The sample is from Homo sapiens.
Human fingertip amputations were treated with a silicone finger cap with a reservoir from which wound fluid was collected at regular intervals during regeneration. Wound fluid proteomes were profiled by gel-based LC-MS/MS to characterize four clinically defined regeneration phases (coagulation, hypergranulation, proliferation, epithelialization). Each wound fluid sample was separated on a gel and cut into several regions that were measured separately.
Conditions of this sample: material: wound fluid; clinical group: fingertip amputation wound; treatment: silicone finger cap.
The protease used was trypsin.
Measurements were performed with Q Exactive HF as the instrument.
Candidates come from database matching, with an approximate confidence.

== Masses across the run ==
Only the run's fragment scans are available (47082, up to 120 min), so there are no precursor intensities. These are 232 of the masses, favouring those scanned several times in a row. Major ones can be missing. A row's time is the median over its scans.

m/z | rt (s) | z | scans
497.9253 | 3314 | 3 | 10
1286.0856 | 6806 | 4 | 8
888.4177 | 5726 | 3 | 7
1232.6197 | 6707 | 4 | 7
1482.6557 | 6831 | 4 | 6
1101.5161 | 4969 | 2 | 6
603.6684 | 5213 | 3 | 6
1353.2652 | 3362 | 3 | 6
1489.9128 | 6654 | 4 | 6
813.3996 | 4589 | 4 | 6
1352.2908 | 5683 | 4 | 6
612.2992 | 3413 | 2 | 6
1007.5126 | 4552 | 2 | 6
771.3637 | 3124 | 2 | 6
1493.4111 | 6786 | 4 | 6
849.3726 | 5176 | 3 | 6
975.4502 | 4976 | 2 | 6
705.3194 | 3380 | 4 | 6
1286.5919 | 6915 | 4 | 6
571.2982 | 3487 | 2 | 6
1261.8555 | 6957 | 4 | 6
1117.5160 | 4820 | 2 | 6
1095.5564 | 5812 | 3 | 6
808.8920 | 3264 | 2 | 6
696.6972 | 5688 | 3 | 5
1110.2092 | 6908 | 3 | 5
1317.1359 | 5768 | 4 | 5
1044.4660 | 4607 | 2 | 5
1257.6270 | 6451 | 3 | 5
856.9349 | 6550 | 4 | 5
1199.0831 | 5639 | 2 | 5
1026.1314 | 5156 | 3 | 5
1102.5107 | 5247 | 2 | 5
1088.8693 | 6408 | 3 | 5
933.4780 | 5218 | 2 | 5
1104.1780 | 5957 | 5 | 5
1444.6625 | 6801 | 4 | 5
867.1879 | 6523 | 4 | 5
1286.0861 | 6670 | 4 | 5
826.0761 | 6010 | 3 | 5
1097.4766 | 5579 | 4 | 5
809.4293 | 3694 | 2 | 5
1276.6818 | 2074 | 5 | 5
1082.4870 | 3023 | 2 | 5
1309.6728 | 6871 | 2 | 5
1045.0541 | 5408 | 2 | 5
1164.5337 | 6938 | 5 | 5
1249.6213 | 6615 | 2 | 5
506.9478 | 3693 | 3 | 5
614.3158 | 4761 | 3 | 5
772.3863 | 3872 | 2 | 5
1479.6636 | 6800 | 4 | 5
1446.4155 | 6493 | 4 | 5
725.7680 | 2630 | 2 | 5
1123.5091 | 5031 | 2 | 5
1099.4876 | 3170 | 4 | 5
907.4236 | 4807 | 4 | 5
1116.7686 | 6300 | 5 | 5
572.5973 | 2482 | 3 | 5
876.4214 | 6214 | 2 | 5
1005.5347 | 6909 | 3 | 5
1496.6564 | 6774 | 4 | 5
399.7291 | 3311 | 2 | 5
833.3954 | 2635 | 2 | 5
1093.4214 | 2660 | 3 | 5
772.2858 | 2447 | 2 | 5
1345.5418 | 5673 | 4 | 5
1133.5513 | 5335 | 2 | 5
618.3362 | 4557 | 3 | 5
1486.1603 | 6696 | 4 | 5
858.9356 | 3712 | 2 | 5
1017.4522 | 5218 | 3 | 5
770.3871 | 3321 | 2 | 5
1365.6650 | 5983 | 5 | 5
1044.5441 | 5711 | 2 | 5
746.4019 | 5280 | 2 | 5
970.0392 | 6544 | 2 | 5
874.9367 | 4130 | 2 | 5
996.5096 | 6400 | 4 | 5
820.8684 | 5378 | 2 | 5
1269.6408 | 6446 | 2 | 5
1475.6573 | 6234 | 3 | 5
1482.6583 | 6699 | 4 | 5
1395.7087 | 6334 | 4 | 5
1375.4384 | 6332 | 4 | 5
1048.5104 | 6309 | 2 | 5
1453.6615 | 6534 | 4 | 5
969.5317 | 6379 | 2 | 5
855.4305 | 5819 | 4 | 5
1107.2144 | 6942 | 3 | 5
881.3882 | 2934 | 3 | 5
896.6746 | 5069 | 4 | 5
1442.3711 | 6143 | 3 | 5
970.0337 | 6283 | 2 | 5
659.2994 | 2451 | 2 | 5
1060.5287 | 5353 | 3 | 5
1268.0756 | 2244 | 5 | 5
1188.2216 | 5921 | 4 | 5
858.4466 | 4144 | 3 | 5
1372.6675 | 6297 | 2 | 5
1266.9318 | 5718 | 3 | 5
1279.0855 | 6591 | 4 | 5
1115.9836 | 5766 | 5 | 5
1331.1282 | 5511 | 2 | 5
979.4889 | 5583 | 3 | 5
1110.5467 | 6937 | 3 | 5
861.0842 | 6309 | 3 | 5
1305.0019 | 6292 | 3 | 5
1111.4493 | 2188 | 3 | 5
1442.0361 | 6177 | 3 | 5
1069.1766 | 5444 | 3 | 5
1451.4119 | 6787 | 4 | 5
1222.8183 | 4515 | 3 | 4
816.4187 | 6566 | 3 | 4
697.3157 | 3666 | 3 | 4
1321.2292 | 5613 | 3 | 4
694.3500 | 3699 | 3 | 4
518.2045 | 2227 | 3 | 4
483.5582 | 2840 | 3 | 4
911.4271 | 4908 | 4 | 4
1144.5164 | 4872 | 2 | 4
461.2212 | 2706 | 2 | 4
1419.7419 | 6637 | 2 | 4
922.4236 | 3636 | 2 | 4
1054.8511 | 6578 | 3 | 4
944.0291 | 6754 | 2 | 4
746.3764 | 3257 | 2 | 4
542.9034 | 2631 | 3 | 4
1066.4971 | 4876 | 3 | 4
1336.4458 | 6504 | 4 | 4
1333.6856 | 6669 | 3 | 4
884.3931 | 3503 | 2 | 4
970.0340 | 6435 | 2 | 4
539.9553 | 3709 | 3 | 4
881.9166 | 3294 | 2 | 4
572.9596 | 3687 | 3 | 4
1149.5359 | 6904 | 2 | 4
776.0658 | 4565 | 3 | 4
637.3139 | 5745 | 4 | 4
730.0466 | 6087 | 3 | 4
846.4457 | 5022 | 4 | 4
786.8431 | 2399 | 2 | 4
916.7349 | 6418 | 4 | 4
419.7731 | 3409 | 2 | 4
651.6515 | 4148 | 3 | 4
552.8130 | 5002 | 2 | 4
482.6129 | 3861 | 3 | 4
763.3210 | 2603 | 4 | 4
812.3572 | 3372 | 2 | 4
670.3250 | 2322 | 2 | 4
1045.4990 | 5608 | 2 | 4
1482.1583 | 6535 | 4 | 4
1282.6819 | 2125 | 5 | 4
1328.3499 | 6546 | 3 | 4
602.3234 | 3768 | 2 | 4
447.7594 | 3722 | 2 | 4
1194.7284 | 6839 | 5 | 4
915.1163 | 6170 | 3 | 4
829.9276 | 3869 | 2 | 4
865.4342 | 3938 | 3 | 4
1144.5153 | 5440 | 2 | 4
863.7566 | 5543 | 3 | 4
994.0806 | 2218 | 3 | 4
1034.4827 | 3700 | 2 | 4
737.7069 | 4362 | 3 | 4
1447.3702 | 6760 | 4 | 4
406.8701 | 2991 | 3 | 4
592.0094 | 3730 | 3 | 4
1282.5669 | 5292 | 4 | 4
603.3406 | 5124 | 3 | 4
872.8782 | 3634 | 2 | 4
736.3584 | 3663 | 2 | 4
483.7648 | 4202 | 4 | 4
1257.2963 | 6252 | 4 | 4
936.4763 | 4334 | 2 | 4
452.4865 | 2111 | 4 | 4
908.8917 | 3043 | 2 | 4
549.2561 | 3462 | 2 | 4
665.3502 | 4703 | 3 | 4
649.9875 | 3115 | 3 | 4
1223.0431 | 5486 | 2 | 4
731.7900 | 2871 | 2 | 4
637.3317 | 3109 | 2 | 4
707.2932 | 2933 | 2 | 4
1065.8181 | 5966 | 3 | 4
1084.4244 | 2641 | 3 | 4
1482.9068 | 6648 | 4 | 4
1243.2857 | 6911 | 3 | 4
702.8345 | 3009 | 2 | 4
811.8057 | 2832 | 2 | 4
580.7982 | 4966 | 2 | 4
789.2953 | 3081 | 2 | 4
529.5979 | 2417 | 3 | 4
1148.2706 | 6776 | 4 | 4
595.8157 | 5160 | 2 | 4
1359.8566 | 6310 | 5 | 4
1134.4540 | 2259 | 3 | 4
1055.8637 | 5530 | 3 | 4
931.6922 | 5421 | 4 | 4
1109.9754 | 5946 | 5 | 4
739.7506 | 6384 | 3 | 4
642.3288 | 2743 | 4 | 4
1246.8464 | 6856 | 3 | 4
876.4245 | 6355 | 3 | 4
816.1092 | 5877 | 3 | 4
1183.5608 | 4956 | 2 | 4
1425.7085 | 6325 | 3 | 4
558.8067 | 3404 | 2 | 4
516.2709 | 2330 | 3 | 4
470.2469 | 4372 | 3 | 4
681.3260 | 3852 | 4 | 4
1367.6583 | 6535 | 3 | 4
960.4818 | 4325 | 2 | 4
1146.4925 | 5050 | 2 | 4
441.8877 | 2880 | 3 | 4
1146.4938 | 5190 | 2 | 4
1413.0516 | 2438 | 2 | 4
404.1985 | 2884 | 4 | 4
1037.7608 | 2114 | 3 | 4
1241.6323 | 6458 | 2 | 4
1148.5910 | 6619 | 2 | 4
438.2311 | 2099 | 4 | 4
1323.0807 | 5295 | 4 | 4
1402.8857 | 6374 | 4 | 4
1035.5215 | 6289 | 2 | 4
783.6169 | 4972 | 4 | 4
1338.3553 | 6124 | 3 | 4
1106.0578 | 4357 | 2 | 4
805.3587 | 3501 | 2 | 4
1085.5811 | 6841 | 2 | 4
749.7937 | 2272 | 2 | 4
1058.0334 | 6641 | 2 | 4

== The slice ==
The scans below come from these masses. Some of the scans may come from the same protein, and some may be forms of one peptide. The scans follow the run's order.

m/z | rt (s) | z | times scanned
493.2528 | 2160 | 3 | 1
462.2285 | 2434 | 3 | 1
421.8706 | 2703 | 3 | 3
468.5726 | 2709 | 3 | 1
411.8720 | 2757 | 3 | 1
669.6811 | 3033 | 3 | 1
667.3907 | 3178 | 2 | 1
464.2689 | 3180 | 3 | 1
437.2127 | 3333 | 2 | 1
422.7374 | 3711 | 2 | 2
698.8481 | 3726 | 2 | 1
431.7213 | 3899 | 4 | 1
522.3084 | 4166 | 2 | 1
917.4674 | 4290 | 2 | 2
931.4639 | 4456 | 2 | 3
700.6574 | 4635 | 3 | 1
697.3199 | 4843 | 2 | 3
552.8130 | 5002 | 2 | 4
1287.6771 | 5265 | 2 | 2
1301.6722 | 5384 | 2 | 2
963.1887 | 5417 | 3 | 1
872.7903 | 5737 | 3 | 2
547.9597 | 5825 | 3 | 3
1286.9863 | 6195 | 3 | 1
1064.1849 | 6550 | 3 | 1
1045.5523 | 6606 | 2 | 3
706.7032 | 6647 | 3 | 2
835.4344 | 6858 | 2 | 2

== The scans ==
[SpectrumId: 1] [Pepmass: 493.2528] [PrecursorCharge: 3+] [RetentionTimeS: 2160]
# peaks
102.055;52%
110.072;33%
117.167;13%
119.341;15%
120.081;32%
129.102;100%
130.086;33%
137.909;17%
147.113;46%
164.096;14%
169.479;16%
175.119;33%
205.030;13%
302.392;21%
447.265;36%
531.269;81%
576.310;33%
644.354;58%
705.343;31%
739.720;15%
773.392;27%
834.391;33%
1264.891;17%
Interpreted peaks:
| m/z | ion |
|---|---|
| 175.119 | y1 +R |
| 447.265 | y4 +GSK |
| 576.310 | y5 +E |
| 705.343 | y6 +E |
| 834.391 | y7 +E |
| 531.269 | b4 |
| 644.354 | b5 +I |
| 773.392 | b6 +E |
| 102.055 | Imm-E |
Proposed peptides:
  [Carbamyl]-RMSLIEEEGSKR [more likely than not]
Source protein: Glycogen phosphorylase, liver form (PYGL, P06737), if the peptide is right

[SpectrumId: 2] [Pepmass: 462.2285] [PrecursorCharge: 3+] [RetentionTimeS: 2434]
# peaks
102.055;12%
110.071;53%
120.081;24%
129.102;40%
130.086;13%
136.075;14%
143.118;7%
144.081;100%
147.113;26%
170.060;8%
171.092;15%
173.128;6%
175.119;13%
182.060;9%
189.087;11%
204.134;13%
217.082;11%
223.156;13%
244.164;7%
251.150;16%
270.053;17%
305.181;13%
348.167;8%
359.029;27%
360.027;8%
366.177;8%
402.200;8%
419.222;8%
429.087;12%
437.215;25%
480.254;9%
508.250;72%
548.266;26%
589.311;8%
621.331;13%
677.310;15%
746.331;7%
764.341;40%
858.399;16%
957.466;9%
Interpreted peaks:
| m/z | ion |
|---|---|
| 147.113 | y1 +K |
| 204.134 | y2 +G |
| 305.181 | y3 +T |
| 419.222 | y4 +N |
| 548.266 | y5 +E |
| 677.310 | y6 +E |
| 764.341 | y7 +S |
| 251.150 | b2 +HI |
| 366.177 | b3 +D |
| 437.215 | b4 +A |
| 508.250 | b5 +A |
| 621.331 | b6 +L |
| 129.102 | y1-H2O |
| 130.086 | y1-NH3 |
| 402.200 | y4-NH3 |
| 746.331 | y7-H2O |
| 348.167 | b3-H2O |
| 223.156 | a2 |
| 480.254 | a5 |
| 189.087 | int SE-CO |
| 217.082 | int SE |
| 102.055 | Imm-E |
| 110.071 | Imm-H |
Proposed peptides:
  HIDAALSEENTGK [almost certain]
Source protein: Interstitial collagenase (MMP1, P03956)

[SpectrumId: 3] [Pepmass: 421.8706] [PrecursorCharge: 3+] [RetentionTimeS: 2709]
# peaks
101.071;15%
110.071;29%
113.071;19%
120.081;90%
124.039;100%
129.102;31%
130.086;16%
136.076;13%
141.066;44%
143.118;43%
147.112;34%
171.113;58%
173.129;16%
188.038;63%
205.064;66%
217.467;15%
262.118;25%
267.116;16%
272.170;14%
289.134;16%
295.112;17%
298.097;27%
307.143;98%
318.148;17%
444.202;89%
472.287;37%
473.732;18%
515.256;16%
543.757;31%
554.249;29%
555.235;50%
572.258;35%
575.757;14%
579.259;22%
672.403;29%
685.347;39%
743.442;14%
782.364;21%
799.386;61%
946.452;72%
Interpreted peaks:
| m/z | ion |
|---|---|
| 147.112 | y1 +K |
| 307.143 | y2 +C[Carbamidomethyl] |
| 444.202 | y3 +H |
| 572.258 | y4 +Q |
| 685.347 | y5 +I |
| 799.386 | y6 +N |
| 946.452 | y7 +F |
| 473.732 | y7++ |
| 575.757 | y9++ +GM[Oxidation] |
| 171.113 | b2 +LG |
| 318.148 | b3 +M[Oxidation] |
| 579.259 | b5 +FN |
| 129.102 | y1-H2O |
| 130.086 | y1-NH3 |
| 289.134 | y2-H2O |
| 554.249 | y4-H2O |
| 555.235 | y4-NH3 |
| 782.364 | y6-NH3 |
| 543.757 | y9-CH4SO++ |
| 143.118 | a2 |
| 205.064 | int GM[Oxidation] |
| 262.118 | int FN |
| 267.116 | int M[Oxidation]F-CO |
| 295.112 | int M[Oxidation]F |
| 298.097 | int HC[Carbamidomethyl] |
| 101.071 | Imm-Q |
| 110.071 | Imm-H |
| 120.081 | Imm-F |
Proposed peptides:
  LGM[Oxidation]FNIQHC[Carbamidomethyl]K [almost certain]
Source protein: Alpha-1-antitrypsin (SERPINA1, P01009)

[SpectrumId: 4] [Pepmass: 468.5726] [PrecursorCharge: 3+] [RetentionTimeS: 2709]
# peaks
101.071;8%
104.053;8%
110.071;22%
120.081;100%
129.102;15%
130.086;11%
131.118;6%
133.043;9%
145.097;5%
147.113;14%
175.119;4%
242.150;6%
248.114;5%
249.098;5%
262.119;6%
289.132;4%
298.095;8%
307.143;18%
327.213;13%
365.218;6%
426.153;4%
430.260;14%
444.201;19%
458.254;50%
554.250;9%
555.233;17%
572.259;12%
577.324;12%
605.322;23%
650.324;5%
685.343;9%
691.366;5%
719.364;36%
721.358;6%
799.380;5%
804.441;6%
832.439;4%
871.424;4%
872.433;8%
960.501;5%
Relative to scan 3, the neutral mass is about 140.11 Da heavier. The peaks in common include that scan's y1, y2, y3, y4, y5 and y6. Moved by the same mass: that scan's b3 to 458.254 (b4 here), b5 to 719.364 (b6 here).
Interpreted peaks:
| m/z | ion |
|---|---|
| 147.113 | y1 +K |
| 307.143 | y2 +C[Carbamidomethyl] |
| 444.201 | y3 +H |
| 572.259 | y4 +Q |
| 685.343 | y5 +I |
| 799.380 | y6 +N |
| 327.213 | b3 +RLG |
| 458.254 | b4 +M |
| 605.322 | b5 +F |
| 719.364 | b6 +N |
| 960.501 | b8 +IQ |
| 129.102 | y1-H2O |
| 130.086 | y1-NH3 |
| 289.132 | y2-H2O |
| 554.250 | y4-H2O |
| 555.233 | y4-NH3 |
| 430.260 | a4 |
| 577.324 | a5 |
| 691.366 | a6 |
| 242.150 | int IQ |
| 262.119 | int FN |
| 298.095 | int HC[Carbamidomethyl] |
| 426.153 | int QHC[Carbamidomethyl] |
| 101.071 | Imm-Q |
| 104.053 | Imm-M |
| 110.071 | Imm-H |
| 120.081 | Imm-F |
| 133.043 | Imm-C(cam) |
Proposed peptides:
  RLGMFNIQHC[Carbamidomethyl]K [almost certain]
Source protein: Alpha-1-antitrypsin (SERPINA1, P01009)

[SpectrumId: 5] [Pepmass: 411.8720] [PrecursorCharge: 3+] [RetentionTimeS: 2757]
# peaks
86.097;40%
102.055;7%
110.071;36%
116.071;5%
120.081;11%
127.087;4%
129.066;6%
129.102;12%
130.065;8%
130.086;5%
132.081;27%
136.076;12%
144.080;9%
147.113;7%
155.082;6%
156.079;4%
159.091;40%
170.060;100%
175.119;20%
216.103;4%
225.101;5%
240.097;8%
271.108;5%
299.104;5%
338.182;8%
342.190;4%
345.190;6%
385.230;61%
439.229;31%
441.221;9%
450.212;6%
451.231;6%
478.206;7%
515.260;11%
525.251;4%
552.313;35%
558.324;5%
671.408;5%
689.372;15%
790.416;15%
Interpreted peaks:
| m/z | ion |
|---|---|
| 175.119 | y1 +R |
| 338.182 | y2 +Y |
| 439.229 | y3 +T |
| 552.313 | y4 +L |
| 689.372 | y5 +H |
| 345.190 | y5++ |
| 790.416 | y6 +T |
| 451.231 | y7-NH3++ |
| 515.260 | y8-H2O++ |
| 86.097 | Imm-L/I |
| 102.055 | Imm-E |
| 110.071 | Imm-H |
| 136.076 | Imm-Y |
| 159.091 | Imm-W |
Proposed peptides:
  WEQTHLTYR [almost certain]
Source protein: Interstitial collagenase (MMP1, P03956)

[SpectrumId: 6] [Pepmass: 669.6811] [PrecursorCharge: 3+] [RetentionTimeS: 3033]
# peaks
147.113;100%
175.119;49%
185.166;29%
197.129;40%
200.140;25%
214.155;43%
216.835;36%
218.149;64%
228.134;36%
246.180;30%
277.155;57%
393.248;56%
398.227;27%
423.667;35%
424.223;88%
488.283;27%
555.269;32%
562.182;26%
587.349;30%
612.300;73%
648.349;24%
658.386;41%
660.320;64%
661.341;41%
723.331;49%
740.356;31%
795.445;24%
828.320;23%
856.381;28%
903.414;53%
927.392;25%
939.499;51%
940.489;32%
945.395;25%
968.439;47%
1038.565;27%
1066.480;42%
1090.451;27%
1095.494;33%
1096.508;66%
Interpreted peaks:
| m/z | ion |
|---|---|
| 147.113 | y1 +K |
| 218.149 | y2 +A |
| 488.283 | y5 +NGV |
| 587.349 | y6 +V |
| 658.386 | y7 +A |
| 795.445 | y8 +H |
| 398.227 | y8++ |
| 939.499 | y10 +GS |
| 1038.565 | y11 +V |
| 228.134 | b2 +IN |
| 856.381 | b7 |
| 200.140 | a2 |
| 648.349 | p-CH4SO+++ |
Proposed peptides:
  INM[Oxidation]AHLC[Carbamidomethyl]IVGSHAVNGVAK [almost certain]
Source protein: Glycogen phosphorylase, liver form (PYGL, P06737)

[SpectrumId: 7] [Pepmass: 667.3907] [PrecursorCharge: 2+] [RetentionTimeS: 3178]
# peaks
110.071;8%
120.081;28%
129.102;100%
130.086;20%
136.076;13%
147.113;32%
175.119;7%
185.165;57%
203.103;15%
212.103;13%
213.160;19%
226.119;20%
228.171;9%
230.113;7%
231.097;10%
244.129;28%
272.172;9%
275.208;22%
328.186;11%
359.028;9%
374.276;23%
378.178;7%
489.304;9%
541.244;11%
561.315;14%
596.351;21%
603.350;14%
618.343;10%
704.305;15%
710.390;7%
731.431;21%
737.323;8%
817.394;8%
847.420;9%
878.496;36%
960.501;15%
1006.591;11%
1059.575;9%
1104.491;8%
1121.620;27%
Interpreted peaks:
| m/z | ion |
|---|---|
| 147.113 | y1 +K |
| 275.208 | y2 +K |
| 374.276 | y3 +V |
| 489.304 | y4 +D |
| 618.343 | y5 +E |
| 731.431 | y6 +L |
| 878.496 | y7 +F |
| 1006.591 | y8 +K |
| 1121.620 | y9 +D |
| 561.315 | y9++ |
| 213.160 | b2 +LV |
| 328.186 | b3 +D |
| 603.350 | b5 +KF |
| 960.501 | b8 +LED |
| 1059.575 | b9 +V |
| 129.102 | y1-H2O |
| 130.086 | y1-NH3 |
| 185.165 | a2 |
| 228.171 | int VK |
| 244.129 | int DK |
| 120.081 | Imm-F |
Proposed peptides:
  LVDKFLEDVKK [almost certain]
Source protein: Alpha-1-antitrypsin (SERPINA1, P01009)

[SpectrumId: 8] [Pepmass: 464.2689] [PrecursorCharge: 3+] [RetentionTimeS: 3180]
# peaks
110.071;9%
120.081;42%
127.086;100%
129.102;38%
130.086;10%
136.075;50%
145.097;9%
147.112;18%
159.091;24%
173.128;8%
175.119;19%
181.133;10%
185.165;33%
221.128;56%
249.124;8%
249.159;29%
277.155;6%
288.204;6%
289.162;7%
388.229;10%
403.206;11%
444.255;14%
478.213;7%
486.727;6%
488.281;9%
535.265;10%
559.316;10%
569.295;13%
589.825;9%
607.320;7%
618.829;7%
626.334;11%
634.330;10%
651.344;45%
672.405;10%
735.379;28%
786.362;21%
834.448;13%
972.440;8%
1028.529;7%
Interpreted peaks:
| m/z | ion |
|---|---|
| 147.112 | y1 +K |
| 589.825 | y9++ |
| 129.102 | y1-H2O |
| 130.086 | y1-NH3 |
| 185.165 | a2 |
| 120.081 | Imm-F |
Proposed peptides:
  LVDKFLEDVK[Carbamidomethyl]K [less likely]
  LVDK[Carbamidomethyl]FLEDVKK [less likely]
  LVDKFLED[Carbamidomethyl]VKK [less likely]
  LVDKFLE[Carbamidomethyl]DVKK [less likely]
These differ only in where the modification sits.
Source protein: Alpha-1-antitrypsin (SERPINA1, P01009), if the peptide is right

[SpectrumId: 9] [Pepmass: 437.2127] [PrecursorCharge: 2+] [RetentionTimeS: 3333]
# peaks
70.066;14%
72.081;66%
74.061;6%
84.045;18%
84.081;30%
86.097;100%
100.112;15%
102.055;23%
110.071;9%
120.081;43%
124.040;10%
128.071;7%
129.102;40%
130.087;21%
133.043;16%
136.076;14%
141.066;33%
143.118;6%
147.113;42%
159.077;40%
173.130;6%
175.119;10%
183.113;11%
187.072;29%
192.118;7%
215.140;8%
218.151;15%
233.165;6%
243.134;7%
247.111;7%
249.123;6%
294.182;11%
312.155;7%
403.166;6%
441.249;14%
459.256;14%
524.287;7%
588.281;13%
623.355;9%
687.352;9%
Interpreted peaks:
| m/z | ion |
|---|---|
| 147.113 | y1 +K |
| 294.182 | y2 +F |
| 441.249 | y3 +F |
| 588.281 | y4 +M[Oxidation] |
| 687.352 | y5 +V |
| 187.072 | b2 +GE |
| 129.102 | y1-H2O |
| 130.087 | y1-NH3 |
| 524.287 | y4-CH4SO |
| 623.355 | y5-CH4SO |
| 159.077 | a2 |
| 72.081 | Imm-V |
| 84.045 | Imm-E-H2O |
| 84.081 | Imm-K-NH3 |
| 102.055 | Imm-E |
| 120.081 | Imm-F |
Proposed peptides:
  GEVM[Oxidation]FFK [almost certain]
Source protein: Interstitial collagenase (MMP1, P03956)

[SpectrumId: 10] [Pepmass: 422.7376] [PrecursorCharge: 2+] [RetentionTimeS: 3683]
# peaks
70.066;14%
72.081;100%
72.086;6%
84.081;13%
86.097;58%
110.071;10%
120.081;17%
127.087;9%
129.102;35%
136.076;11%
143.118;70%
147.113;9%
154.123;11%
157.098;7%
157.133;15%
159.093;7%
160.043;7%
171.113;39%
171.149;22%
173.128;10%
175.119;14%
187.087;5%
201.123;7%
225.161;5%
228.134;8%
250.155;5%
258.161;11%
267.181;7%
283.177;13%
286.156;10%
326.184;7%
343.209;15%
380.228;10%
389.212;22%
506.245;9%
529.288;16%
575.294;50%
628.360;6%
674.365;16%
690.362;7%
Interpreted peaks:
| m/z | ion |
|---|---|
| 175.119 | y1 +R |
| 389.212 | y3 +VS[Formyl] |
| 575.294 | y4 +W |
| 674.365 | y5 +V |
| 171.113 | b2 +GL |
| 143.118 | a2 |
| 258.161 | int VW-CO |
| 286.156 | int VW |
| 72.081 | Imm-V |
| 86.097 | Imm-L/I |
| 159.093 | Imm-W |
Proposed peptides:
  GLVWVS[Formyl]R [highly likely]
Source protein: Immunoglobulin heavy variable 3-74 (IGHV3-74, A0A0B4J1X5)

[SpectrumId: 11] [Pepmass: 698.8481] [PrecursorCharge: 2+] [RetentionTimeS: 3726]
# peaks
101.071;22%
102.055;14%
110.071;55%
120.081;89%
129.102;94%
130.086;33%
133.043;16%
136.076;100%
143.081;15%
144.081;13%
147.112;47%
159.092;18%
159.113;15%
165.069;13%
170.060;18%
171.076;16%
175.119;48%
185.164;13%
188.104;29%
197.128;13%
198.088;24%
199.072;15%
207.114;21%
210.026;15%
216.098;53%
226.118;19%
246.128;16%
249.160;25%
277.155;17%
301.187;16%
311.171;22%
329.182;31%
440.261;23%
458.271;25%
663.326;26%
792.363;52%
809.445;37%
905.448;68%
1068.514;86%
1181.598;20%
Interpreted peaks:
| m/z | ion |
|---|---|
| 175.119 | y1 +R |
| 792.363 | y6 |
| 905.448 | y7 +L |
| 1068.514 | y8 +Y |
| 1181.598 | y9 +L |
| 216.098 | b2 +NT |
| 329.182 | b3 +L |
| 198.088 | b2-H2O |
| 199.072 | b2-NH3 |
| 311.171 | b3-H2O |
| 188.104 | a2 |
| 301.187 | a3 |
| 249.160 | int LY-CO |
| 277.155 | int LY |
| 101.071 | Imm-Q |
| 136.076 | Imm-Y |
Proposed peptides:
  NTLYLQM[Oxidation]NS[Formyl]LR [highly likely]
Source protein: Immunoglobulin heavy variable 3-74 (IGHV3-74, A0A0B4J1X5) (or a close relative)

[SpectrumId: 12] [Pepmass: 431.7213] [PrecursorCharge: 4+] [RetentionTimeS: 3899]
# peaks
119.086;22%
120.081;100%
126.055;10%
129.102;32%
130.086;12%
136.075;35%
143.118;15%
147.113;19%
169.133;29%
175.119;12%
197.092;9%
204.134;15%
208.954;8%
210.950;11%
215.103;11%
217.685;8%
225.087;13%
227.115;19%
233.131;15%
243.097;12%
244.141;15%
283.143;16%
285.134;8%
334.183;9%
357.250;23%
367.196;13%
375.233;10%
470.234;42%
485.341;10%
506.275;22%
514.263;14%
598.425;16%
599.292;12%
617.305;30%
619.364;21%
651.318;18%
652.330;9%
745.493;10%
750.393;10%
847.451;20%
Interpreted peaks:
| m/z | ion |
|---|---|
| 147.113 | y1 +K |
| 204.134 | y2 +G |
| 367.196 | y3 +Y |
| 514.263 | y4 +F |
| 651.318 | y5 +H |
| 750.393 | y6 +V |
| 847.451 | y7 +P |
| 244.141 | b2 +SR |
| 470.234 | b4 +PE |
| 617.305 | b5 +F |
| 129.102 | y1-H2O |
| 130.086 | y1-NH3 |
| 227.115 | b2-NH3 |
| 599.292 | b5-H2O |
| 285.134 | int HF |
| 120.081 | Imm-F |
| 136.075 | Imm-Y |
Proposed peptides:
  SRPEFM[Oxidation]LPVHFYGK [almost certain]
Source protein: Glycogen phosphorylase, liver form (PYGL, P06737)

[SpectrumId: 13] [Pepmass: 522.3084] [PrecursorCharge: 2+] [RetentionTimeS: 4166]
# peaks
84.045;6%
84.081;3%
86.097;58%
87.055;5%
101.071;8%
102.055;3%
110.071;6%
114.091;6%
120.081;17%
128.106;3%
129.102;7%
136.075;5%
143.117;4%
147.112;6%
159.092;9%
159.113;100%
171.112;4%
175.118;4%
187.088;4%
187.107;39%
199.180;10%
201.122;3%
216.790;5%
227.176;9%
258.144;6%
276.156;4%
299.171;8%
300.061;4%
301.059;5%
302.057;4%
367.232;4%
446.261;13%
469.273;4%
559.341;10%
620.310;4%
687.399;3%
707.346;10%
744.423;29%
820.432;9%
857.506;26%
Interpreted peaks:
| m/z | ion |
|---|---|
| 147.112 | y1 +K |
| 276.156 | y2 +T[Formyl] |
| 446.261 | y4 +GI |
| 559.341 | y5 +L |
| 687.399 | y6 +Q |
| 744.423 | y7 +G |
| 857.506 | y8 +L |
| 187.107 | b2 +SV |
| 129.102 | y1-H2O |
| 258.144 | y2-H2O |
| 159.113 | a2 |
| 143.117 | int LG-CO |
| 171.112 | int LG |
| 299.171 | int LGQ |
| 84.045 | Imm-Q-NH3 |
| 84.081 | Imm-K-NH3 |
| 86.097 | Imm-L/I |
| 101.071 | Imm-Q |
Proposed peptides:
  SVLGQLGIT[Formyl]K [highly likely]
Source protein: Alpha-1-antitrypsin (SERPINA1, P01009)

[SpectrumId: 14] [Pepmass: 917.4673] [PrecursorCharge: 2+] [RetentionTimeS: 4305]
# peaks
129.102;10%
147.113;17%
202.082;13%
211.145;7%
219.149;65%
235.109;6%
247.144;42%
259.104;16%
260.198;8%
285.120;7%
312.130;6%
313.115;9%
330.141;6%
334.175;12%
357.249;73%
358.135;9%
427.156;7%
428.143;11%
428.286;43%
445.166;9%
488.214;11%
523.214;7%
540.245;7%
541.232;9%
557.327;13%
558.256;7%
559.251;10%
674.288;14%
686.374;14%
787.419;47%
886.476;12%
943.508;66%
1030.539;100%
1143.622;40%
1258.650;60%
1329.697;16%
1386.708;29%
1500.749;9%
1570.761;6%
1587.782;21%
Interpreted peaks:
| m/z | ion |
|---|---|
| 147.113 | y1 +K |
| 260.198 | y2 +L |
| 357.249 | y3 +P |
| 428.286 | y4 +A |
| 557.327 | y5 +E |
| 686.374 | y6 +E |
| 787.419 | y7 +T |
| 943.508 | y9 +GV |
| 1030.539 | y10 +S |
| 1143.622 | y11 +L |
| 1258.650 | y12 +D |
| 1329.697 | y13 +A |
| 1386.708 | y14 +G |
| 1500.749 | y15 +N |
| 1587.782 | y16 +S |
| 247.144 | b2 +VF |
| 334.175 | b3 +S |
| 129.102 | y1-H2O |
| 1570.761 | y16-NH3 |
| 488.214 | b5-NH3 |
| 559.251 | b6-NH3 |
| 219.149 | a2 |
| 202.082 | int SN |
| 211.145 | int PL |
| 235.109 | int FS |
| 259.104 | int SNG |
| 330.141 | int SNGA |
| 358.135 | int NGAD |
Proposed peptides:
  VFSNGADLSGVTEEAPLK [almost certain]
Source protein: Alpha-1-antitrypsin (SERPINA1, P01009)

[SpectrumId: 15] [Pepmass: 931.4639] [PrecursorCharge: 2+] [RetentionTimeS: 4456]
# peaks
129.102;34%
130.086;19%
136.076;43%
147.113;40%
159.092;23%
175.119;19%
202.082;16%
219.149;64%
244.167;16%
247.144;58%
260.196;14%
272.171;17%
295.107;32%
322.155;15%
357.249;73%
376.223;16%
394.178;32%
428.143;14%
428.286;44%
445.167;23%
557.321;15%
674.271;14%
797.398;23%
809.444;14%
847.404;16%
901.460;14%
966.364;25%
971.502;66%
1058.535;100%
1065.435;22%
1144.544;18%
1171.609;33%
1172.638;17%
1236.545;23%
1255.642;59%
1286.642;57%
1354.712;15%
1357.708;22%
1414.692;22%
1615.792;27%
Compared with scan 14, this peptide measures about 27.99 Da heavier. The peaks in common include that scan's b2, y1, y2, y3 and y4. Shifted by that mass: scan 14's y9 to 971.502, y10 to 1058.535, y11 to 1171.609, y12 to 1286.642, y14 to 1414.692.
Interpreted peaks:
| m/z | ion |
|---|---|
| 147.113 | y1 +K |
| 260.196 | y2 +L |
| 357.249 | y3 +P |
| 428.286 | y4 +A |
| 971.502 | y9 |
| 1058.535 | y10 +S |
| 1171.609 | y11 +L |
| 1286.642 | y12 +D |
| 1414.692 | y14 +GA |
| 247.144 | b2 +VF |
| 129.102 | y1-H2O |
| 130.086 | y1-NH3 |
| 797.398 | y7-H2O |
| 674.271 | b7-NH3 |
| 219.149 | a2 |
| 202.082 | int SN |
Proposed peptides:
  VFSNGADLSGVT[Formyl]EEAPLK [highly likely]
Source protein: Alpha-1-antitrypsin (SERPINA1, P01009)

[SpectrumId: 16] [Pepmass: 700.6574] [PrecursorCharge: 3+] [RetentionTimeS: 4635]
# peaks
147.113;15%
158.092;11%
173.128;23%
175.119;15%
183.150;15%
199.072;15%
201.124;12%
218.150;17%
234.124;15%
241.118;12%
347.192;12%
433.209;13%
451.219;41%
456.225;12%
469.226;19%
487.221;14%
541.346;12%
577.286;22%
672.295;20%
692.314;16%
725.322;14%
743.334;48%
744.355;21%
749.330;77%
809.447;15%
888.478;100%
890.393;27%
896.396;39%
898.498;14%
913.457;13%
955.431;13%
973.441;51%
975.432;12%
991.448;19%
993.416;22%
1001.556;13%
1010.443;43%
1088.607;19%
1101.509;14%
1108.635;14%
Interpreted peaks:
| m/z | ion |
|---|---|
| 147.113 | y1 +K |
| 218.150 | y2 +A |
| 347.192 | y3 +E |
| 577.286 | y5 +TE |
| 692.314 | y6 +D |
| 749.330 | y7 +G |
| 896.396 | y8 +F |
| 1010.443 | y9 +N |
| 456.225 | b3 +[Acetyl]-LYH |
| 672.295 | b5 +SE |
| 743.334 | b6 +A |
| 890.393 | b7 +F |
| 991.448 | b8 +T |
| 201.124 | y2-NH3 |
| 993.416 | y9-NH3 |
| 725.322 | b6-H2O |
| 973.441 | b8-H2O |
| 487.221 | b8-H2O++ |
Proposed peptides:
  [Acetyl]-LYHSEAFTVNFGDTEEAK [highly likely]
Source protein: Alpha-1-antitrypsin (SERPINA1, P01009)

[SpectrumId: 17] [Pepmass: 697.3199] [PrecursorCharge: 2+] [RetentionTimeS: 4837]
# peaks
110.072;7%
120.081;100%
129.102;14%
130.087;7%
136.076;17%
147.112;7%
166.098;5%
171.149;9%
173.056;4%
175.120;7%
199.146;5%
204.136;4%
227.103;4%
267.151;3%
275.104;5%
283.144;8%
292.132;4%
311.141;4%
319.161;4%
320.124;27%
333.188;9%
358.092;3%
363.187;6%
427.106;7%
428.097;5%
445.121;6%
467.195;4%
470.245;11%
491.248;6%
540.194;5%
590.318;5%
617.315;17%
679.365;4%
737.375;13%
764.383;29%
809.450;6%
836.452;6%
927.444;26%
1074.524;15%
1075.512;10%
Interpreted peaks:
| m/z | ion |
|---|---|
| 175.120 | y1 +R |
| 333.188 | y3 +GT |
| 470.245 | y4 +H |
| 617.315 | y5 +F |
| 764.383 | y6 +F |
| 927.444 | y7 +Y |
| 1074.524 | y8 +F |
| 173.056 | b2 +DG |
| 320.124 | b3 +F |
| 467.195 | b4 +F |
| 292.132 | a3 |
| 283.144 | int FY-CO |
| 311.141 | int FY |
| 110.072 | Imm-H |
| 120.081 | Imm-F |
| 136.076 | Imm-Y |
Proposed peptides:
  DGFFYFFHGTR [almost certain]
Source protein: Interstitial collagenase (MMP1, P03956)

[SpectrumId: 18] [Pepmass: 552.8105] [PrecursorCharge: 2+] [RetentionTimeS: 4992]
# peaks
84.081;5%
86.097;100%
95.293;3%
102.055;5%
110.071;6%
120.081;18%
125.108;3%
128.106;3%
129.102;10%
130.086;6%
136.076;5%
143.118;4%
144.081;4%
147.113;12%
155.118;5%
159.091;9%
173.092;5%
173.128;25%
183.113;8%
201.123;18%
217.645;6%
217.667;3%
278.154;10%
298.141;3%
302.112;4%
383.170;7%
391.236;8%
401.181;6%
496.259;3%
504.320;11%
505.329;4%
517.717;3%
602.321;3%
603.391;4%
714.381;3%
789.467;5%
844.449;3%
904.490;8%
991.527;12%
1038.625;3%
Interpreted peaks:
| m/z | ion |
|---|---|
| 147.113 | y1 +K |
| 278.154 | y2 +M |
| 391.236 | y3 +L |
| 504.320 | y4 +L |
| 603.391 | y5 +V |
| 789.467 | y6 +W |
| 904.490 | y7 +S[Formyl] |
| 991.527 | y8 +S |
| 201.123 | b2 +LS |
| 714.381 | b6 |
| 129.102 | y1-H2O |
| 130.086 | y1-NH3 |
| 183.113 | b2-H2O |
| 298.141 | b3-H2O |
| 173.128 | a2 |
| 302.112 | int S[Formyl]W |
| 383.170 | int S[Formyl]WV-H2O |
| 401.181 | int S[Formyl]WV |
| 84.081 | Imm-K-NH3 |
| 86.097 | Imm-L/I |
| 159.091 | Imm-W |
Proposed peptides:
  LSS[Formyl]WVLLMK [highly likely]
Source protein: Alpha-1-antitrypsin (SERPINA1, P01009)

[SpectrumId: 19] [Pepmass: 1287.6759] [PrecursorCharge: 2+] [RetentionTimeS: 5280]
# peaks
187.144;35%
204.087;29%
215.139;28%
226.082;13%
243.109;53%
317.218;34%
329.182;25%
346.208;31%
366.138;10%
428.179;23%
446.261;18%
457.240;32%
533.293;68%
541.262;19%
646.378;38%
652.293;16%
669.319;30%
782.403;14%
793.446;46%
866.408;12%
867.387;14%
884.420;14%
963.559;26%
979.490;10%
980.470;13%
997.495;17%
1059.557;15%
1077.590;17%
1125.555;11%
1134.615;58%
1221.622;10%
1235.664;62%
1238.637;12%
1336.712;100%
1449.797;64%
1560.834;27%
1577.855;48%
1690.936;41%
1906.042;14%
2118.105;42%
Interpreted peaks:
| m/z | ion |
|---|---|
| 317.218 | y3 +GLK |
| 446.261 | y4 +E |
| 533.293 | y5 +S |
| 646.378 | y6 +L |
| 793.446 | y7 +F |
| 963.559 | y9 +GL |
| 1077.590 | y10 +N |
| 1134.615 | y11 +G |
| 1235.664 | y12 +T |
| 1336.712 | y13 +T |
| 1449.797 | y14 +L |
| 1577.855 | y15 +Q |
| 1690.936 | y16 +L |
| 1906.042 | y18 +SQ |
| 2118.105 | y20 +PD |
| 1059.557 | y20++ |
| 215.139 | b2 +TL |
| 329.182 | b3 +N |
| 457.240 | b4 +Q |
| 669.319 | b6 +PD |
| 997.495 | b9 +SQL |
| 1125.555 | b10 +Q |
| 1238.637 | b11 +L |
| 1560.834 | y15-NH3 |
| 652.293 | b6-NH3 |
| 866.408 | b8-H2O |
| 867.387 | b8-NH3 |
| 979.490 | b9-H2O |
| 980.470 | b9-NH3 |
| 1221.622 | b11-NH3 |
| 187.144 | a2 |
| 243.109 | int NQ |
| 428.179 | int QPDS |
| 541.262 | int PDSQL |
Proposed peptides:
  TLNQPDSQLQLTTGNGLFLSEGLK [almost certain]
Source protein: Alpha-1-antitrypsin (SERPINA1, P01009)

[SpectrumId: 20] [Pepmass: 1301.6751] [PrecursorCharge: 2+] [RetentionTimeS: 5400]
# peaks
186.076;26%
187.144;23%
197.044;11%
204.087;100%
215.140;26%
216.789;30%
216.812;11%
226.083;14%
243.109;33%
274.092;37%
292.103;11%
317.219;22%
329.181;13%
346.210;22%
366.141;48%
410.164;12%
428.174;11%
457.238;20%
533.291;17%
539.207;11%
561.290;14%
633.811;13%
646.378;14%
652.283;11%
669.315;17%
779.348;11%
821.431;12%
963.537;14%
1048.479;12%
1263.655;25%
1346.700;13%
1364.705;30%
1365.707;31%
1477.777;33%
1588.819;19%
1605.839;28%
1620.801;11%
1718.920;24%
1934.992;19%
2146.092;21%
Compared with scan 19, the neutral mass is about 28.00 Da heavier. Recurring here: scan 19's b2, b3, b4, b6, y3, y5, y6 and y9. Moved by the same mass: that scan's y12 to 1263.655, y13 to 1364.705, y14 to 1477.777, y15 to 1605.839, y16 to 1718.920.
Interpreted peaks:
| m/z | ion |
|---|---|
| 317.219 | y3 +GLK |
| 533.291 | y5 +SE |
| 646.378 | y6 +L |
| 963.537 | y9 +GLF |
| 1263.655 | y12 +T[Formyl]GN |
| 1364.705 | y13 +T |
| 1477.777 | y14 +L |
| 1605.839 | y15 +Q |
| 1718.920 | y16 +L |
| 2146.092 | y20 |
| 215.140 | b2 +TL |
| 329.181 | b3 +N |
| 457.238 | b4 +Q |
| 669.315 | b6 +PD |
| 1346.700 | y13-H2O |
| 1588.819 | y15-NH3 |
| 652.283 | b6-NH3 |
| 187.144 | a2 |
| 243.109 | int NQ |
| 428.174 | int QPDS |
| 1365.707 | y13 isotope |
Proposed peptides:
  TLNQPDSQLQLTT[Formyl]GNGLFLSEGLK [more likely than not]
  TLNQPDSQLQLTTGNGLFLS[Formyl]EGLK [less likely]
These differ only in where the modification sits.
Source protein: Alpha-1-antitrypsin (SERPINA1, P01009), if the peptide is right

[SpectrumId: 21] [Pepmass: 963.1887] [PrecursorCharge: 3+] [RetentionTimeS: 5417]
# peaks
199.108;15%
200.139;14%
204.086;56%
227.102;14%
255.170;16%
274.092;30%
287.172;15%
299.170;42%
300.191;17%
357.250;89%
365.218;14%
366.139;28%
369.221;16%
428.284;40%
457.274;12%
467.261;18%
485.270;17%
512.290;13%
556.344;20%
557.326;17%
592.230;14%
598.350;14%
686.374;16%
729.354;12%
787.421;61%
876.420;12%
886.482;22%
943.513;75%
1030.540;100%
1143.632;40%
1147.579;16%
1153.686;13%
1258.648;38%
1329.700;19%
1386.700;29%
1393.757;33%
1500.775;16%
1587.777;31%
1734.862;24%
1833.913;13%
Interpreted peaks: no ion series assigned
Proposed peptides: no peptide assigned

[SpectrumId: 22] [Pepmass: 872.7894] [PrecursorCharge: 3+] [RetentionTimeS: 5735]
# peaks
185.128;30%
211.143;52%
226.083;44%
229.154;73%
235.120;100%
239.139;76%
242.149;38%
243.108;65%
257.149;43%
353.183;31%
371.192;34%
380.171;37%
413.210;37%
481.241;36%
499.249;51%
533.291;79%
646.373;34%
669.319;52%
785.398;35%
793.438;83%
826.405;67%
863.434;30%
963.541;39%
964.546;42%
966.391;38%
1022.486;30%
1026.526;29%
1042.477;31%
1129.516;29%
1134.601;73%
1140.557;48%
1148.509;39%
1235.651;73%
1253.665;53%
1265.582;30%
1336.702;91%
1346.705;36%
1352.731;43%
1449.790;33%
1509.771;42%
Interpreted peaks:
| m/z | ion |
|---|---|
| 533.291 | y5 |
| 646.373 | y6 +L |
| 793.438 | y7 +F |
| 963.541 | y9 +GL |
| 1134.601 | y11 +GN |
| 1235.651 | y12 +T |
| 1336.702 | y13 +T |
| 1449.790 | y14 +L |
| 257.149 | b2 +[Acetyl]-TL |
| 371.192 | b3 +N |
| 499.249 | b4 +Q |
| 239.139 | b2-H2O |
| 353.183 | b3-H2O |
| 481.241 | b4-H2O |
| 1022.486 | b9-NH3 |
| 229.154 | a2 |
| 242.149 | int QL |
| 243.108 | int NQ |
| 669.319 | int PDSQLQ |
| 964.546 | y9 isotope |
Proposed peptides:
  [Acetyl]-TLNQPDSQLQLTTGNGLFLSEGLK [less likely]
Source protein: Alpha-1-antitrypsin (SERPINA1, P01009), if the peptide is right

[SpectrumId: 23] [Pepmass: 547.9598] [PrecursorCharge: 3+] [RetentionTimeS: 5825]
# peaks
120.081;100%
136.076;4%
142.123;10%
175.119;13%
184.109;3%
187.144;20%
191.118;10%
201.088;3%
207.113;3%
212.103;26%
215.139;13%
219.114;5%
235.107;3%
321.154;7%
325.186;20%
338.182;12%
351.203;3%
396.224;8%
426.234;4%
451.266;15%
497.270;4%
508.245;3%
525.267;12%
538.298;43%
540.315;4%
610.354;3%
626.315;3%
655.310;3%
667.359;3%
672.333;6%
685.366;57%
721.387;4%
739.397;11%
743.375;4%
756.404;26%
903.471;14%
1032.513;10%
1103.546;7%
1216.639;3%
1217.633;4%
Interpreted peaks:
| m/z | ion |
|---|---|
| 175.119 | y1 +R |
| 338.182 | y2 +Y |
| 451.266 | y3 +L |
| 538.298 | y4 +S |
| 685.366 | y5 +F |
| 756.404 | y6 +A |
| 903.471 | y7 +F |
| 1032.513 | y8 +E |
| 1103.546 | y9 +A |
| 1216.639 | y10 +L |
| 215.139 | b2 +IT |
| 426.234 | b4 +PN |
| 610.354 | b6 +LA |
| 739.397 | b7 +E |
| 321.154 | y2-NH3 |
| 667.359 | y5-H2O |
| 508.245 | y8-NH3++ |
| 721.387 | b7-H2O |
| 187.144 | a2 |
| 184.109 | int PN-CO |
| 191.118 | int FA-CO |
| 201.088 | int AE |
| 207.113 | int FS-CO |
| 212.103 | int PN |
| 219.114 | int FA |
| 235.107 | int FS |
| 325.186 | int PNL |
| 396.224 | int PNLA |
| 525.267 | int PNLAE |
| 672.333 | int PNLAEF |
| 120.081 | Imm-F |
| 136.076 | Imm-Y |
| 1217.633 | y10 isotope |
Proposed peptides:
  ITPNLAEFAFSLYR [almost certain]
Source protein: Alpha-1-antitrypsin (SERPINA1, P01009)

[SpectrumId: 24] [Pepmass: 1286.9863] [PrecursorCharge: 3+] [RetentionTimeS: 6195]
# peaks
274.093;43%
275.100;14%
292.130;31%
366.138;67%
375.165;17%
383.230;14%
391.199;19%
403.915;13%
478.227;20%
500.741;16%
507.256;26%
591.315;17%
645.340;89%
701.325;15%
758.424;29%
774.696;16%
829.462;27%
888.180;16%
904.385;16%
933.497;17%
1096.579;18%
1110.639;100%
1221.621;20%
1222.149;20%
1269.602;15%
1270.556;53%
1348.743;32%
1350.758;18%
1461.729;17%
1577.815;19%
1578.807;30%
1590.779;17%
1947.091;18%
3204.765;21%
Interpreted peaks:
| m/z | ion |
|---|---|
| 645.340 | y5 |
| 758.424 | y6 +I |
| 829.462 | y7 +A |
| 1110.639 | y10 +PAL |
| 1348.743 | y12 +TH |
| 1577.815 | y14 +ND |
| 1222.149 | y22++ |
| 292.130 | b3 +FGS |
| 375.165 | b4-H2O |
| 1578.807 | y14 isotope |
Proposed peptides:
  FGSTRGAGTVFDAFPDQ[Deamidated]VAIQLNDTHPALAIPELMR as its M+2 isotope [less likely]
  FGSTRGAGTVFDAFPDQVAIQLN[Deamidated]DTHPALAIPELMR as its M+2 isotope [less likely]
  FGSTRGAGTVFDAFPDQVAIQ[Deamidated]LNDTHPALAIPELMR as its M+2 isotope [less likely]
  FGSTRGAGTVFDAFPDQVAIQLNDTHPALAIPELMR as its M+3 isotope [less likely]
A deamidated peptide is hard to tell from a heavier isotope of the unmodified one.
Source protein: Glycogen phosphorylase, liver form (PYGL, P06737)

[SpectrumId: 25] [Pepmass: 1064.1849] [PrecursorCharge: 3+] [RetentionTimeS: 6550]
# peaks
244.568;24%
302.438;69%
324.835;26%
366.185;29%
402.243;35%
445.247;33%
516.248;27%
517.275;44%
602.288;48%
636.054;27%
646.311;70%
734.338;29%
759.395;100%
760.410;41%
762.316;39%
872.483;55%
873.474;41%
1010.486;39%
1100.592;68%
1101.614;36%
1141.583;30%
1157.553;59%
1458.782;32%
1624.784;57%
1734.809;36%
Interpreted peaks: no ion series assigned
Proposed peptides: no peptide assigned

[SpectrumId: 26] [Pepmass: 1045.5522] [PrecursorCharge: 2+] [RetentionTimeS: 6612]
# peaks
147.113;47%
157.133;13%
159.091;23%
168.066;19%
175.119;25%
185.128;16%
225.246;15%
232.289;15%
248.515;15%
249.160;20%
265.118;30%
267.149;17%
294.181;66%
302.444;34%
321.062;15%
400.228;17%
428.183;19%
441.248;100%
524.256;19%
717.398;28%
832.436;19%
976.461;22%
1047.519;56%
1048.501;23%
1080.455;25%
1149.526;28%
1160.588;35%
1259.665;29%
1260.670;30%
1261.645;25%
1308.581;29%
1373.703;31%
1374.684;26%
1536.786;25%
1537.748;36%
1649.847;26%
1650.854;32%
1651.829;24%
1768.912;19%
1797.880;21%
Interpreted peaks:
| m/z | ion |
|---|---|
| 147.113 | y1 +K |
| 294.181 | y2 +F |
| 441.248 | y3 +F |
| 717.398 | y5 +YI |
| 976.461 | b8 |
| 1047.519 | b9 +A |
| 524.256 | b9++ |
| 1160.588 | b10 +L |
| 1259.665 | b11 +V |
| 1373.703 | b12 +N |
| 1536.786 | b13 +Y |
| 1649.847 | b14 +I |
| 157.133 | int AL-CO |
| 185.128 | int AL |
| 1260.670 | b11 isotope |
| 1650.854 | b14 isotope |
Proposed peptides:
  ELDRDTVFALVNYIFFK [almost certain]
Source protein: Alpha-1-antitrypsin (SERPINA1, P01009)

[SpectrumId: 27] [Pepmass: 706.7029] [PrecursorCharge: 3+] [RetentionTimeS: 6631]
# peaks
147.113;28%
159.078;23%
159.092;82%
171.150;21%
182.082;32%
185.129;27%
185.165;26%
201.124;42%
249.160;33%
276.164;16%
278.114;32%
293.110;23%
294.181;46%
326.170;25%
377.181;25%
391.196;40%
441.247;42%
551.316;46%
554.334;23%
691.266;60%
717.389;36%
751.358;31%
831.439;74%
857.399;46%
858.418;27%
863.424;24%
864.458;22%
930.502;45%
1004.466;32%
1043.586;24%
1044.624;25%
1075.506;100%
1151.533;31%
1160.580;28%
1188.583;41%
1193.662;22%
Relative to scan 26, the neutral mass is about 28.00 Da heavier. Shared peaks include scan 26's y1, y2, y3 and y5. Moved by the same mass: that scan's b8 to 1004.466, b9 to 1075.506, b10 to 1188.583.
Interpreted peaks:
| m/z | ion |
|---|---|
| 147.113 | y1 +K |
| 294.181 | y2 +F |
| 441.247 | y3 +F |
| 554.334 | y4 +I |
| 717.389 | y5 +Y |
| 831.439 | y6 +N |
| 930.502 | y7 +V |
| 1043.586 | y8 +L |
| 857.399 | b7 |
| 1004.466 | b8 +F |
| 1075.506 | b9 +A |
| 1188.583 | b10 +L |
| 185.129 | int AL |
| 278.114 | int NY |
| 377.181 | int VNY |
| 391.196 | int NYI |
Proposed peptides:
  ELDRDT[Formyl]VFALVNYIFFK [about even]
  [Formyl]-ELDRDTVFALVNYIFFK [less likely]
These differ only in where the modification sits.
Source protein: Alpha-1-antitrypsin (SERPINA1, P01009), if the peptide is right

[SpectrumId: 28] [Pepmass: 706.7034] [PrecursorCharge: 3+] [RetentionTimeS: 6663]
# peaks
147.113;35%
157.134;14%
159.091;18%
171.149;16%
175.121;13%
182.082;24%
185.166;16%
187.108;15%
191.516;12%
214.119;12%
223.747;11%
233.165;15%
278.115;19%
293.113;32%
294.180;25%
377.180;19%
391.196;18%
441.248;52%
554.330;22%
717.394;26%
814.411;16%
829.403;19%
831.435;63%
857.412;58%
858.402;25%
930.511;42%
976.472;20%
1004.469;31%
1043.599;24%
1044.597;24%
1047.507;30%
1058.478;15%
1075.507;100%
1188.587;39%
Against scan 26, the neutral mass is about 28.00 Da heavier. Shared peaks include that scan's y1, y2, y3 and y5. Shifted by that mass: that scan's b8 to 1004.469, b9 to 1075.507, b10 to 1188.587.
Interpreted peaks:
| m/z | ion |
|---|---|
| 147.113 | y1 +K |
| 294.180 | y2 +F |
| 441.248 | y3 +F |
| 554.330 | y4 +I |
| 717.394 | y5 +Y |
| 831.435 | y6 +N |
| 930.511 | y7 +V |
| 1043.599 | y8 +L |
| 857.412 | b7 |
| 1004.469 | b8 +F |
| 1075.507 | b9 +A |
| 1188.587 | b10 +L |
| 814.411 | y6-NH3 |
| 1058.478 | b9-NH3 |
| 829.403 | a7 |
| 976.472 | a8 |
| 1047.507 | a9 |
| 214.119 | int VN |
| 278.115 | int NY |
| 377.180 | int VNY |
| 391.196 | int NYI |
| 1044.597 | y8 isotope |
Proposed peptides:
  ELDRDT[Formyl]VFALVNYIFFK [about even]
  [Formyl]-ELDRDTVFALVNYIFFK [less likely]
These differ only in where the modification sits.
Source protein: Alpha-1-antitrypsin (SERPINA1, P01009), if the peptide is right

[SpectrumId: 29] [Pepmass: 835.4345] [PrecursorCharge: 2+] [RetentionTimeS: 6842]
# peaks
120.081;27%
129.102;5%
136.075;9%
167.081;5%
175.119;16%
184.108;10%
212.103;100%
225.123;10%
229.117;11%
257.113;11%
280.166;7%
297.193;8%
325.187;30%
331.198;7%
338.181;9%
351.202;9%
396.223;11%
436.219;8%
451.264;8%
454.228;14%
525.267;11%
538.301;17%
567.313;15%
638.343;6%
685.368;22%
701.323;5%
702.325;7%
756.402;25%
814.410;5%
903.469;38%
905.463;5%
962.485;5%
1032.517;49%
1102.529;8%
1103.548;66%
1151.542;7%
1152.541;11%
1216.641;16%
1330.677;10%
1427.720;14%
Compared with scan 23, the neutral mass is about 28.00 Da heavier. The peaks in common include that scan's y3, y4, y5, y6, y7, y8, y9 and y10. Shifted by that mass: scan 23's b4 to 454.228, b6 to 638.343.
Interpreted peaks:
| m/z | ion |
|---|---|
| 175.119 | y1 +R |
| 338.181 | y2 +Y |
| 451.264 | y3 +L |
| 538.301 | y4 +S |
| 685.368 | y5 +F |
| 756.402 | y6 +A |
| 903.469 | y7 +F |
| 1032.517 | y8 +E |
| 1103.548 | y9 +A |
| 1216.641 | y10 +L |
| 1330.677 | y11 +N |
| 1427.720 | y12 +P |
| 454.228 | b4 |
| 567.313 | b5 +L |
| 638.343 | b6 +A |
| 225.123 | b2-H2O |
| 436.219 | b4-H2O |
| 184.108 | int PN-CO |
| 212.103 | int PN |
| 325.187 | int PNL |
| 396.223 | int PNLA |
| 525.267 | int PNLAE |
| 120.081 | Imm-F |
| 136.075 | Imm-Y |
Proposed peptides:
  [Formyl]-ITPNLAEFAFSLYR [about even]
  IT[Formyl]PNLAEFAFSLYR [less likely]
These differ only in where the modification sits.
Source protein: Alpha-1-antitrypsin (SERPINA1, P01009)

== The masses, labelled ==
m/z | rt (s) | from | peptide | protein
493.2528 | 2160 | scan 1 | [Carbamyl]-RMSLIEEEGSKR (uncertain) | PYGL, if the peptide is right
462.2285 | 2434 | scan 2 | HIDAALSEENTGK | MMP1
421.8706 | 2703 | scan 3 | LGM[Oxidation]FNIQHC[Carbamidomethyl]K | SERPINA1
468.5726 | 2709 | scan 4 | RLGMFNIQHC[Carbamidomethyl]K | SERPINA1
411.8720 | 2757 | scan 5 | WEQTHLTYR | MMP1
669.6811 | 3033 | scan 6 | INM[Oxidation]AHLC[Carbamidomethyl]IVGSHAVNGVAK | PYGL
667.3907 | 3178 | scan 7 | LVDKFLEDVKK | SERPINA1
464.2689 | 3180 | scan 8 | LVDKFLEDVK[Carbamidomethyl]K (only a guess) | SERPINA1, if the peptide is right
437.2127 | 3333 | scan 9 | GEVM[Oxidation]FFK | MMP1
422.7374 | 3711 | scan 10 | GLVWVS[Formyl]R | IGHV3-74
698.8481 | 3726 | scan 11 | NTLYLQM[Oxidation]NS[Formyl]LR | IGHV3-74 (or a close relative)
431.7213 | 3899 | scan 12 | SRPEFM[Oxidation]LPVHFYGK | PYGL
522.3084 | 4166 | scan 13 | SVLGQLGIT[Formyl]K | SERPINA1
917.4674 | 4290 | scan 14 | VFSNGADLSGVTEEAPLK | SERPINA1
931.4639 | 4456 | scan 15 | VFSNGADLSGVT[Formyl]EEAPLK | SERPINA1
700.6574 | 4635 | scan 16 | [Acetyl]-LYHSEAFTVNFGDTEEAK | SERPINA1
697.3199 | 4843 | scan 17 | DGFFYFFHGTR | MMP1
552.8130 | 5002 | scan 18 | LSS[Formyl]WVLLMK | SERPINA1
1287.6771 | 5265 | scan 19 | TLNQPDSQLQLTTGNGLFLSEGLK | SERPINA1
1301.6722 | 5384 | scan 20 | TLNQPDSQLQLTT[Formyl]GNGLFLSEGLK (uncertain) | SERPINA1, if the peptide is right
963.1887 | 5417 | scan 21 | unassigned | -
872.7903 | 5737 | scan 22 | [Acetyl]-TLNQPDSQLQLTTGNGLFLSEGLK (only a guess) | SERPINA1, if the peptide is right
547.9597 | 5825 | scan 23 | ITPNLAEFAFSLYR | SERPINA1
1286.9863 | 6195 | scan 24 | FGSTRGAGTVFDAFPDQ[Deamidated]VAIQLNDTHPALAIPELMR as its M+2 isotope (uncertain) | PYGL
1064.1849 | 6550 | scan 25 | unassigned | -
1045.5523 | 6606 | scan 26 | ELDRDTVFALVNYIFFK | SERPINA1
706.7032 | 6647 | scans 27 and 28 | ELDRDT[Formyl]VFALVNYIFFK (uncertain) | SERPINA1, if the peptide is right
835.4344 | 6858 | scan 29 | [Formyl]-ITPNLAEFAFSLYR (site uncertain) | SERPINA1

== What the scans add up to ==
- Scans 2, 5, 9 and 17: 4 peptides of Interstitial collagenase (MMP1, P03956). These scans cover residues 109-117, 292-298, 376-388 and 433-443 of its 469 residues.
- Scans 3, 4, 7, 13, 14, 15, 16, 18, 19, 23, 26 and 29: 10 peptides of Alpha-1-antitrypsin (SERPINA1, P01009). These scans cover residues 50-63, 126-178, 199-215, 247-257, 259-267 and 325-352 of its 418 residues. Scans 8, 20, 22, 27 and 28 may belong here too.
- Scans 6, 12 and 24: 3 peptides of Glycogen phosphorylase, liver form (PYGL, P06737). These scans cover residues 193-206, 317-352 and 440-458 of its 847 residues. Scan 1 may belong here too.
- Scans 10 and 11: 2 peptides of Immunoglobulin heavy variable 3-74 (IGHV3-74, A0A0B4J1X5). These scans cover residues 63-69 and 96-106 of its 117 residues. 1 of the peptides could also come from a close relative.